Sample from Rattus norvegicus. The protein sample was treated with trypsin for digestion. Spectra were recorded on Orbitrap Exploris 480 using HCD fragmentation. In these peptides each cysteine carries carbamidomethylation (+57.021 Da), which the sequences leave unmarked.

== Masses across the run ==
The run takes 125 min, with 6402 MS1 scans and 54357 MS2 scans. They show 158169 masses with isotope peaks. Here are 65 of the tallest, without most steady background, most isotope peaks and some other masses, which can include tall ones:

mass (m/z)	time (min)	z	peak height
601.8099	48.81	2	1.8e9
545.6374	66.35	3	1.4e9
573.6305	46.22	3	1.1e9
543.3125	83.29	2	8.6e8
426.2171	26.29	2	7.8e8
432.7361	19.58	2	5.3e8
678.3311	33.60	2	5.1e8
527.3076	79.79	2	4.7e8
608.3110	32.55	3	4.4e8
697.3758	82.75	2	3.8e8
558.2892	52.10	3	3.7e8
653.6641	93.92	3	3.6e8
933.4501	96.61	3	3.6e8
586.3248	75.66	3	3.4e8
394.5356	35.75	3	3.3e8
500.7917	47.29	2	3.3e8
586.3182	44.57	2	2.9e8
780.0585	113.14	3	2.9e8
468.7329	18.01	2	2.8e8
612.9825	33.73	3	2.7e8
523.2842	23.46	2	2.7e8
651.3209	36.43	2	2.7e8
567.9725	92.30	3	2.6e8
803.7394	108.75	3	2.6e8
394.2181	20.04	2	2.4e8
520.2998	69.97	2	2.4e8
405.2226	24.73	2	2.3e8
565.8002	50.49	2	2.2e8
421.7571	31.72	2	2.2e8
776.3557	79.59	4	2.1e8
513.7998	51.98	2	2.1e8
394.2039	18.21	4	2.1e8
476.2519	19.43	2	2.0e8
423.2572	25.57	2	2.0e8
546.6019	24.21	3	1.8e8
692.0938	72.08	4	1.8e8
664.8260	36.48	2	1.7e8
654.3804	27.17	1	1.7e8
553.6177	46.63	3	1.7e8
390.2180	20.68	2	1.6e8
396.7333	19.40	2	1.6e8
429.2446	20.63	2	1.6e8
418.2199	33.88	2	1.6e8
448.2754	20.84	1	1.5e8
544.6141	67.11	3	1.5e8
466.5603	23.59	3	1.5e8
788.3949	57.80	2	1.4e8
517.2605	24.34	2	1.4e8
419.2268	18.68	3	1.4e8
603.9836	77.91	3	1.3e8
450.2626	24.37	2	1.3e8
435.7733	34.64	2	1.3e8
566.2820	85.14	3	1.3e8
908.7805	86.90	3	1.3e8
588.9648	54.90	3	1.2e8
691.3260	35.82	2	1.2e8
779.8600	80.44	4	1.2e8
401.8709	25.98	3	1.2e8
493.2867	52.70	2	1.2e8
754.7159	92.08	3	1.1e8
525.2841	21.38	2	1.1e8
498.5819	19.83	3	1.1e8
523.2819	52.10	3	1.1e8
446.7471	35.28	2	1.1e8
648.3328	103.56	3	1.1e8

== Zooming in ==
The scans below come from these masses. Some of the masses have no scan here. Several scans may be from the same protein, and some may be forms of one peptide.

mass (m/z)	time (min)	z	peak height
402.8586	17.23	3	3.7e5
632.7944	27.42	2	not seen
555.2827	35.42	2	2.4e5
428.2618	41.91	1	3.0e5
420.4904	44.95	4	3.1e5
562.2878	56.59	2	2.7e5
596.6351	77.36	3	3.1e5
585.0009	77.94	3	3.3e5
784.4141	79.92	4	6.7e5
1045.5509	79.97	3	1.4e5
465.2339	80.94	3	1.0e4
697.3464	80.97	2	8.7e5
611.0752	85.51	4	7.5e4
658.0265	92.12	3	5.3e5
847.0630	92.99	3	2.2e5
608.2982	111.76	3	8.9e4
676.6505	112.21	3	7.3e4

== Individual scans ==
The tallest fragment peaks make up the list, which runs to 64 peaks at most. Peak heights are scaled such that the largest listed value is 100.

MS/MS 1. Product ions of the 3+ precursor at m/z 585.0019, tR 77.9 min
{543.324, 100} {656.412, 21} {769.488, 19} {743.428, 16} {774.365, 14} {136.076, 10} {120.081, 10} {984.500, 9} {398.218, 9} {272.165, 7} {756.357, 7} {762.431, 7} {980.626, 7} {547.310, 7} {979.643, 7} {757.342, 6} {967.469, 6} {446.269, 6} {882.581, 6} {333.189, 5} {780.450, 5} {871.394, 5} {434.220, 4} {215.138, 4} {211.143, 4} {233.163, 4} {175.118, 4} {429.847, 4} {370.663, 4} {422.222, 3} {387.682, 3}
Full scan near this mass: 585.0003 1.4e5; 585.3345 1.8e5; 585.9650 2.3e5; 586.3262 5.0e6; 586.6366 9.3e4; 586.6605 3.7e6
Match: LTEQSNTPLLLPLSAR, probability 0.99
Protein: Mitogen-activated protein kinase kinase kinase 20 (Map3k20, A0A8I5Y262)
What each peak is:
| m/z | ion |
|---|---|
| 175.12 | y1 |
| 211.14 | internal PL |
| 215.14 | b2 |
| 272.17 | y5^2 |
| 333.19 | y3 |
| 446.27 | y4 |
| 543.32 | y5 |
| 656.41 | y6 |
| 756.36 | b7-18 |
| 757.34 | b7-17 |
| 769.49 | y7 |
| 774.37 | b7 |
| 882.58 | y8 |
| 967.47 | b9-17 |
| 979.64 | y9 |
| 984.50 | b9 |

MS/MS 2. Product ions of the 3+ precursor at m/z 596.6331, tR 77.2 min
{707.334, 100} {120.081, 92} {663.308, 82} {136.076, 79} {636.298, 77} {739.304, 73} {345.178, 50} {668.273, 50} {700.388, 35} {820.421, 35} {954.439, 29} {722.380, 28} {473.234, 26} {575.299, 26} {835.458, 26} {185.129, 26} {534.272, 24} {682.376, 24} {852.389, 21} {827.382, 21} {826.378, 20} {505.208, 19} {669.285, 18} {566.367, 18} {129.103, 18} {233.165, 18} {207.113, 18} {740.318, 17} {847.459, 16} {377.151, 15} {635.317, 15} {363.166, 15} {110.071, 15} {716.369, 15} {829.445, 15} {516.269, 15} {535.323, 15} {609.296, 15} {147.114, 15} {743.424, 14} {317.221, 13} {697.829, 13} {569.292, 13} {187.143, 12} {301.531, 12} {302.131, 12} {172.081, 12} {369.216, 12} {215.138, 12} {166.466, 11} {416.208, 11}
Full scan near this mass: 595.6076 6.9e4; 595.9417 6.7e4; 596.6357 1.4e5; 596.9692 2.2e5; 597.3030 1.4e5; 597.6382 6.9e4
Match: none found

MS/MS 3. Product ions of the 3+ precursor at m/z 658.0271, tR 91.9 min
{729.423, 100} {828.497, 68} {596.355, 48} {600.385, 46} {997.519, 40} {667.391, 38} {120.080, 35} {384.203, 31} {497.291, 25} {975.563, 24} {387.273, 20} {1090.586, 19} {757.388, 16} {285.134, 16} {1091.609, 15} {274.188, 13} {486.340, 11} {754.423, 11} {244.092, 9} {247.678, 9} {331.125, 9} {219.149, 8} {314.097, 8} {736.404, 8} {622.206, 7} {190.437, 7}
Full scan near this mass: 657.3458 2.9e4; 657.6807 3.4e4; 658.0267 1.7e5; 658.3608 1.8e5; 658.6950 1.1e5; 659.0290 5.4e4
Match: FHVLVASQDFVENVLVR, probability 0.99
Protein: Target of myb1 homolog (Chicken) (Tom1, Q5XI21)
What each peak is:
| m/z | ion |
|---|---|
| 120.08 | Imm-F |
| 244.09 | internal QD |
| 274.19 | y2 |
| 285.13 | b2 |
| 331.13 | internal SQD |
| 384.20 | b3 |
| 387.27 | y3 |
| 486.34 | y4 |
| 497.29 | b4 |
| 596.36 | b5 |
| 600.39 | y5 |
| 667.39 | b6 |
| 729.42 | y6 |
| 736.40 | b7-18 |
| 754.42 | b7 |
| 828.50 | y7 |
| 975.56 | y8 |
| 997.52 | b9 |
| 1090.59 | y9 |

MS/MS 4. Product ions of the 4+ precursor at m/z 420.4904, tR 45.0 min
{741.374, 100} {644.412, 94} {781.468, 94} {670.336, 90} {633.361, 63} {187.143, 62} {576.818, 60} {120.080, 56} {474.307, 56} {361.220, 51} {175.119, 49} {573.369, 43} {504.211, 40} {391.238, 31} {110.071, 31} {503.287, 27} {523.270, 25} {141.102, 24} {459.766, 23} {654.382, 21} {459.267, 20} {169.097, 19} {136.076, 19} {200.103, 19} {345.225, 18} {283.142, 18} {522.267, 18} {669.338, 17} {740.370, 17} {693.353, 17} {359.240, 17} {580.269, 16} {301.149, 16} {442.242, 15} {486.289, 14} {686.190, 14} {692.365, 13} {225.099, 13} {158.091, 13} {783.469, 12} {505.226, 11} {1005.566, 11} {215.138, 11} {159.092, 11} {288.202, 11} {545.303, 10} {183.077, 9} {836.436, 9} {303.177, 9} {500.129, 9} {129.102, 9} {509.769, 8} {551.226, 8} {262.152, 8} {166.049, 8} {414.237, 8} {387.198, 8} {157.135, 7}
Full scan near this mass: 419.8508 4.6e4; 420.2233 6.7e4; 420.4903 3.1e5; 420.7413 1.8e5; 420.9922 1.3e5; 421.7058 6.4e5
Match: AQTLLFSHHAVISVR, probability 0.99
Protein: Inward rectifier potassium channel 4 (Kcnj4, P52190)
What each peak is:
| m/z | ion |
|---|---|
| 110.07 | Imm-H |
| 120.08 | Imm-F |
| 158.09 | y1-17 |
| 175.12 | y1 |
| 183.08 | b2-17 |
| 187.14 | internal TL-28 |
| 200.10 | b2 |
| 215.14 | internal TL |
| 225.10 | internal SH |
| 283.14 | b3-18 |
| 301.15 | b3 |
| 361.22 | y3 |
| 391.24 | y7^2 |
| 414.24 | b4 |
| 459.77 | y8^2 |
| 474.31 | y4 |
| 503.29 | y9^2 |
| 573.37 | y5 |
| 576.82 | y10^2 |
| 633.36 | y11^2 |
| 644.41 | y6 |
| 781.47 | y7 |
| 1005.57 | y9 |

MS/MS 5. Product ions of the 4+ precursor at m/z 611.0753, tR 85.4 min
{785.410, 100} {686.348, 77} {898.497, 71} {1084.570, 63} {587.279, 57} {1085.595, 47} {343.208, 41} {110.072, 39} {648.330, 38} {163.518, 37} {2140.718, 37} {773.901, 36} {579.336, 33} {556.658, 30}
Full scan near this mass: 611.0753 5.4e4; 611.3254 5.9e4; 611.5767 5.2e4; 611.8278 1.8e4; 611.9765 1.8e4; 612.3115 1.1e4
Match: M(ox)ANTLLHVPNLHWLVVEDAPR, probability 0.90
Protein: Galactosylgalactosylxylosylprotein 3-beta-glucuronosyltransferase 1 (B3gat1, O35789)
What each peak is:
| m/z | ion |
|---|---|
| 110.07 | Imm-H |
| 343.21 | y3 |
| 587.28 | y5 |
| 686.35 | y6 |
| 785.41 | y7 |
| 898.50 | y8 |
| 1084.57 | y9 |

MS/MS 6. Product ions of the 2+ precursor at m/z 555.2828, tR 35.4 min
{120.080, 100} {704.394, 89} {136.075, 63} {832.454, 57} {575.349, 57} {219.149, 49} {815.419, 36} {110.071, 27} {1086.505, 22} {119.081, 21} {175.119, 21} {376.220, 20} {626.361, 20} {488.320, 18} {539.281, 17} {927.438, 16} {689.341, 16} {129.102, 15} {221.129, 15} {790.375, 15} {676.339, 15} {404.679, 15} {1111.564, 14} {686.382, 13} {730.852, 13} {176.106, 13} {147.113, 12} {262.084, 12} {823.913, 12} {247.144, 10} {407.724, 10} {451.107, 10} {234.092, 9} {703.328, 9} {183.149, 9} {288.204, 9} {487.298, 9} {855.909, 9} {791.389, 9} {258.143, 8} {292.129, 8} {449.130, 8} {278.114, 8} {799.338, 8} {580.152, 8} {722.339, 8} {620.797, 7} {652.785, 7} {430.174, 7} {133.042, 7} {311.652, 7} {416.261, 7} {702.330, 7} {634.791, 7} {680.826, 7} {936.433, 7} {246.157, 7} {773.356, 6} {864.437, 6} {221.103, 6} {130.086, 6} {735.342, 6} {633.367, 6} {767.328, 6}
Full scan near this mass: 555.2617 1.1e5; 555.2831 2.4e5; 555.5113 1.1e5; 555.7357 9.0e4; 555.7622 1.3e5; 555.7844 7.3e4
Match: GGYQESSLLR, probability 0.99
Protein: Galactosylgalactosylxylosylprotein 3-beta-glucuronosyltransferase 1 (B3gat1, O35789)
What each peak is:
| m/z | ion |
|---|---|
| 136.08 | Imm-Y |
| 175.12 | y1 |
| 278.11 | b3 |
| 288.20 | y2 |
| 407.72 | y7-18^2 |
| 488.32 | y4 |
| 575.35 | y5 |
| 686.38 | y6-18 |
| 704.39 | y6 |
| 815.42 | y7-17 |
| 832.45 | y7 |

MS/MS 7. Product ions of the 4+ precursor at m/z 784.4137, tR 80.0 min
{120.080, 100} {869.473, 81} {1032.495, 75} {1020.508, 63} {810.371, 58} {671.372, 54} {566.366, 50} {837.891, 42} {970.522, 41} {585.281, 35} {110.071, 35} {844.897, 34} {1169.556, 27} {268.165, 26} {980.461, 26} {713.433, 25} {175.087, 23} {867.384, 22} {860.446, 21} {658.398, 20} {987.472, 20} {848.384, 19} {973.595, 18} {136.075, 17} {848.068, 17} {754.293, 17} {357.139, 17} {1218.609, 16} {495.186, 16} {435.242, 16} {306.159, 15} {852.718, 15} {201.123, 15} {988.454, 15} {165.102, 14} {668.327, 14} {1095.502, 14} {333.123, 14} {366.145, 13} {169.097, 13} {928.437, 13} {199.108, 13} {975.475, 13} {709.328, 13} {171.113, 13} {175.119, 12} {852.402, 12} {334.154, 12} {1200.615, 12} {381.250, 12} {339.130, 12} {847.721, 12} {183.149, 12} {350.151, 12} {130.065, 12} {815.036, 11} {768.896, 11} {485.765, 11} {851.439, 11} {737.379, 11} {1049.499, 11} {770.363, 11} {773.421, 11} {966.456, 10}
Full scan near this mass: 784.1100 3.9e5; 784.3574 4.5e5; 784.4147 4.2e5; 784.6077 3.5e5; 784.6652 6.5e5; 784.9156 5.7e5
Match: GDLSQHATPLPTPAVLPGDSPITPTPEQIGK, probability 0.90
Protein: Target of myb1 homolog (Chicken) (Tom1, Q5XI21)
What each peak is:
| m/z | ion |
|---|---|
| 110.07 | Imm-H |
| 268.17 | internal PAV |
| 357.14 | internal PGDS |
| 381.25 | internal PAVL |
| 435.24 | y8^2 |
| 485.77 | y9^2 |
| 671.37 | y6 |
| 709.33 | b7 |
| 768.90 | y15^2 |
| 810.37 | b8 |
| 869.47 | y8 |
| 970.52 | y9 |
| 1020.51 | b10 |
| 1200.62 | b12-18 |
| 1218.61 | b12 |

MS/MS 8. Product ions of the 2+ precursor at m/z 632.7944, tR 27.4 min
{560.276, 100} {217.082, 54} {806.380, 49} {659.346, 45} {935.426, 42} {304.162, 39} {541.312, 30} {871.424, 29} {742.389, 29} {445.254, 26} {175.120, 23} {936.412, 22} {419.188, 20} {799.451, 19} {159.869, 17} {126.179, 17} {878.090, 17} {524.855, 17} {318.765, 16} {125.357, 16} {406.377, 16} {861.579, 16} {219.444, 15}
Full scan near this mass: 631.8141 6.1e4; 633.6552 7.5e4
Match: SELEM(ox)VN(deam)GNVR, probability 0.98
Protein: Target of myb1 homolog (Chicken) (Tom1, Q5XI21)
What each peak is:
| m/z | ion |
|---|---|
| 175.12 | y1 |
| 217.08 | b2 |
| 445.25 | y4 |
| 560.28 | y5 |
| 659.35 | y6 |
| 742.39 | y7-64 |
| 806.38 | y7 |
| 871.42 | y8-64 |
| 935.43 | y8 |

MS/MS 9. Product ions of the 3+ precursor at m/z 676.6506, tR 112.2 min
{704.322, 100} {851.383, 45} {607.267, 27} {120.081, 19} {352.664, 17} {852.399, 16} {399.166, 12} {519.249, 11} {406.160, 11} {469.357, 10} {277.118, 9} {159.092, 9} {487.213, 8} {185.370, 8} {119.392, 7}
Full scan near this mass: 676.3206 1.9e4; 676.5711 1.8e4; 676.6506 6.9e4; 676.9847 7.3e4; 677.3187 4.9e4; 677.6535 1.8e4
Match: FEELFPDWIFPSESER, probability 0.90
Protein: Mitogen-activated protein kinase 9 (Mapk9, P49186)
What each peak is:
| m/z | ion |
|---|---|
| 120.08 | Imm-F |
| 159.09 | Imm-W |
| 277.12 | b2 |
| 352.66 | y6^2 |
| 399.17 | internal PDW |
| 406.16 | b3 |
| 519.25 | b4 |
| 607.27 | y5 |
| 704.32 | y6 |
| 851.38 | y7 |

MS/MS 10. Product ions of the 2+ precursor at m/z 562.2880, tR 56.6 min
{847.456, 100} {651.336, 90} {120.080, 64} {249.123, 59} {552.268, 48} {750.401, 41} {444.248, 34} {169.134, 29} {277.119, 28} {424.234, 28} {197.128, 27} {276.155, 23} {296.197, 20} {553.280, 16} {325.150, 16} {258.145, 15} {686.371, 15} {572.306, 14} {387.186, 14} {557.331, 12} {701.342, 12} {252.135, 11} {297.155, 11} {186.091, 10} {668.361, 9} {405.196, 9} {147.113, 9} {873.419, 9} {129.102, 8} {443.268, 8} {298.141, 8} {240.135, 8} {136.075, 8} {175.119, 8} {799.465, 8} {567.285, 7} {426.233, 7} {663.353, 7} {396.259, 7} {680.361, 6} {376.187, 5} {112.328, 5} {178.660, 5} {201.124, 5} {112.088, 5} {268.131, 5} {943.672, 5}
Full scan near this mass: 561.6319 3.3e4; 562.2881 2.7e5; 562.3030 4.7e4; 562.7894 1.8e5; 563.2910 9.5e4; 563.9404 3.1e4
Match: FEPVVFEEK, probability 0.99
Protein: Inward rectifier potassium channel 4 (Kcnj4, P52190)
What each peak is:
| m/z | ion |
|---|---|
| 120.08 | Imm-F |
| 129.10 | y1-18 |
| 147.11 | y1 |
| 169.13 | internal PV-28 |
| 197.13 | internal PV |
| 249.12 | a2 |
| 258.15 | y2-18 |
| 276.16 | y2 |
| 277.12 | b2 |
| 296.20 | internal PVV |
| 376.19 | internal VFE |
| 387.19 | y3-18 |
| 405.20 | y3 |
| 424.23 | y7^2 |
| 443.27 | internal PVVF |
| 552.27 | y4 |
| 553.28 | precursor-18^2 |
| 572.31 | b5 |
| 651.34 | y5 |
| 750.40 | y6 |
| 847.46 | y7 |

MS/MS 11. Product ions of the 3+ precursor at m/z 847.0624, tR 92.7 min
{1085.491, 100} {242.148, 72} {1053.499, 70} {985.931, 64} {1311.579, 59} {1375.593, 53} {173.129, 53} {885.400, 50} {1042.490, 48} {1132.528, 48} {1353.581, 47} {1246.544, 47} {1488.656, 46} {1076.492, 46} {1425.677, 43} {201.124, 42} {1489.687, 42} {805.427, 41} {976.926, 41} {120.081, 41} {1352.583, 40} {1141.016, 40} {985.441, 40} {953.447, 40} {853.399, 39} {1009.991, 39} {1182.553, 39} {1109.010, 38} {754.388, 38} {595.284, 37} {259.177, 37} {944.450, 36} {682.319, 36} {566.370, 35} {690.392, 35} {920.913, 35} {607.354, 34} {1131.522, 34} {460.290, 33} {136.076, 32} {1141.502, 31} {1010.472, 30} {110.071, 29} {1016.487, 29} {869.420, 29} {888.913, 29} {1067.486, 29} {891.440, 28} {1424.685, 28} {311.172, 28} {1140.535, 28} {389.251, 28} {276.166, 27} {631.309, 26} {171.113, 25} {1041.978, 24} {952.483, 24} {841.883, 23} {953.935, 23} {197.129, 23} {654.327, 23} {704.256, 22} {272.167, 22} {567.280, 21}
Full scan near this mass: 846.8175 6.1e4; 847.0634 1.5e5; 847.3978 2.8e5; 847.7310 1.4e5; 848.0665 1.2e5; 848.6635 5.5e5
Match: AGLQSLEASGHLEDDFDM(ox)FALTR, probability 0.99
Protein: Target of myb1 homolog (Chicken) (Tom1, Q5XI21)
What each peak is:
| m/z | ion |
|---|---|
| 110.07 | Imm-H |
| 120.08 | Imm-F |
| 171.11 | internal GL |
| 173.13 | internal SL-28 |
| 201.12 | internal SL |
| 242.15 | b3 |
| 276.17 | y2 |
| 389.25 | y3 |
| 460.29 | y4 |
| 607.35 | y5 |
| 690.39 | y6-64 |
| 754.39 | y6 |
| 805.43 | y7-64 |
| 841.88 | y14^2 |
| 853.40 | y15-64^2 |
| 869.42 | y7 |
| 885.40 | y15^2 |
| 888.91 | y16-64^2 |
| 920.91 | y16^2 |
| 976.93 | y17-17^2 |
| 985.44 | y17^2 |
| 1016.49 | y8 |
| 1041.98 | y18^2 |
| 1053.50 | y19-64^2 |
| 1076.49 | y19-18^2 |
| 1085.49 | y19^2 |
| 1131.52 | y9 |
| 1132.53 | b21^2 |
| 1140.54 | y20-18^2 |
| 1141.02 | y20-17^2 |
| 1246.54 | y10 |
| 1311.58 | y11-64 |
| 1375.59 | y11 |
| 1488.66 | y12 |

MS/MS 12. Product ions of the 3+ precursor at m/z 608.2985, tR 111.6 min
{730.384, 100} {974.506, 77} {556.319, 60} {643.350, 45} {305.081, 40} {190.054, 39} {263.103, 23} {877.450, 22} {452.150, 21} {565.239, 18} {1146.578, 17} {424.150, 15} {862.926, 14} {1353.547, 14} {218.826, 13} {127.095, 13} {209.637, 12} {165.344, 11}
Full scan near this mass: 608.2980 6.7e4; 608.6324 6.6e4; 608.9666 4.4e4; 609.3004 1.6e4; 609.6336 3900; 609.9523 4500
Match: (ac)-M(ox)DFLLGNPFSSPVGQR, probability 0.99
Protein: Target of myb1 homolog (Chicken) (Tom1, Q5XI21)
What each peak is:
| m/z | ion |
|---|---|
| 190.05 | b1 |
| 263.10 | internal DF |
| 305.08 | b2 |
| 424.15 | a3 |
| 452.15 | b3 |
| 556.32 | y5 |
| 565.24 | b4 |
| 643.35 | y6 |
| 730.38 | y7 |
| 877.45 | y8 |
| 974.51 | y9 |

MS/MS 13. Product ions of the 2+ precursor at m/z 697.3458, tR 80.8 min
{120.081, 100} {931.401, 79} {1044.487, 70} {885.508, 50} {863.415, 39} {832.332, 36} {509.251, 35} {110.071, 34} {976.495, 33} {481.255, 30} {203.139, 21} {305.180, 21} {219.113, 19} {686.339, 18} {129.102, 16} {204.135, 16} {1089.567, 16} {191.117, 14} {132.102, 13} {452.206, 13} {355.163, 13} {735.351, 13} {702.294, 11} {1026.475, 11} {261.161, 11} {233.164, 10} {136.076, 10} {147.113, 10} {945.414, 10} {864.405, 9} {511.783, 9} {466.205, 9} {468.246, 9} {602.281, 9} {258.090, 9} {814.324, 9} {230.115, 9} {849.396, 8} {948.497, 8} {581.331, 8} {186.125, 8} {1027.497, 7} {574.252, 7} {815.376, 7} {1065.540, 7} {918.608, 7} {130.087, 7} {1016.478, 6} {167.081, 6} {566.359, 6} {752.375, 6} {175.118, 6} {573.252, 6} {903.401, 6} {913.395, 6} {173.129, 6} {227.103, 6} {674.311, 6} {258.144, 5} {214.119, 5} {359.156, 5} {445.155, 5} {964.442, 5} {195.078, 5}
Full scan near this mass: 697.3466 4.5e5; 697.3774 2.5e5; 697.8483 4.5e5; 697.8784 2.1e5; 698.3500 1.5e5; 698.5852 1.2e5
Match: TQEKDDDVLFAL, probability 0.99
Protein: Target of myb1 homolog (Chicken) (Tom1, Q5XI21)
What each peak is:
| m/z | ion |
|---|---|
| 120.08 | Imm-F |
| 132.10 | y1 |
| 203.14 | y2 |
| 230.12 | b2 |
| 359.16 | b3 |
| 445.16 | internal DDDV |
| 466.21 | b8^2 |
| 602.28 | b5 |
| 814.32 | b7-18 |
| 832.33 | b7 |
| 903.40 | a8 |
| 913.40 | b8-18 |
| 931.40 | b8 |
| 1026.48 | b9-18 |
| 1044.49 | b9 |

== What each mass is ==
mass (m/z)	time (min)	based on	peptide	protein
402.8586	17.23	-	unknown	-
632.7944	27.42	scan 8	SELEM(ox)VN(deam)GNVR	Tom1
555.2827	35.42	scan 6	GGYQESSLLR	B3gat1
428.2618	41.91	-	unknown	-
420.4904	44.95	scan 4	AQTLLFSHHAVISVR	Kcnj4
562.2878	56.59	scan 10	FEPVVFEEK	Kcnj4
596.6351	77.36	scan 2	unknown	-
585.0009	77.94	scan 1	LTEQSNTPLLLPLSAR	Map3k20
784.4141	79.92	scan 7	GDLSQHATPLPTPAVLPGDSPITPTPEQIGK	Tom1
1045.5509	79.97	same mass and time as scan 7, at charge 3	GDLSQHATPLPTPAVLPGDSPITPTPEQIGK	Tom1
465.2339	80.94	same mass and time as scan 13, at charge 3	TQEKDDDVLFAL	Tom1
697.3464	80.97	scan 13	TQEKDDDVLFAL	Tom1
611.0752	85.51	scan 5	M(ox)ANTLLHVPNLHWLVVEDAPR	B3gat1
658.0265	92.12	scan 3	FHVLVASQDFVENVLVR	Tom1
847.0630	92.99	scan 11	AGLQSLEASGHLEDDFDM(ox)FALTR	Tom1
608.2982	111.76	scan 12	(ac)-M(ox)DFLLGNPFSSPVGQR	Tom1
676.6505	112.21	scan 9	FEELFPDWIFPSESER	Mapk9

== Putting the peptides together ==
- Scans 3, 7, 8, 11, 12 and 13: 6 peptides of Target of myb1 homolog (Chicken) (Tom1, Q5XI21). These scans cover residues 1-16, 85-101, 189-219, 222-232, 351-373 and 481-492 of its 492 residues.
- Scans 4 and 10: 2 peptides of Inward rectifier potassium channel 4 (Kcnj4, P52190). These scans cover residues 182-196 and 318-326 of its 446 residues.
- Scans 5 and 6: 2 peptides of Galactosylgalactosylxylosylprotein 3-beta-glucuronosyltransferase 1 (B3gat1, O35789). These scans cover residues 105-125 and 280-289 of its 334 residues.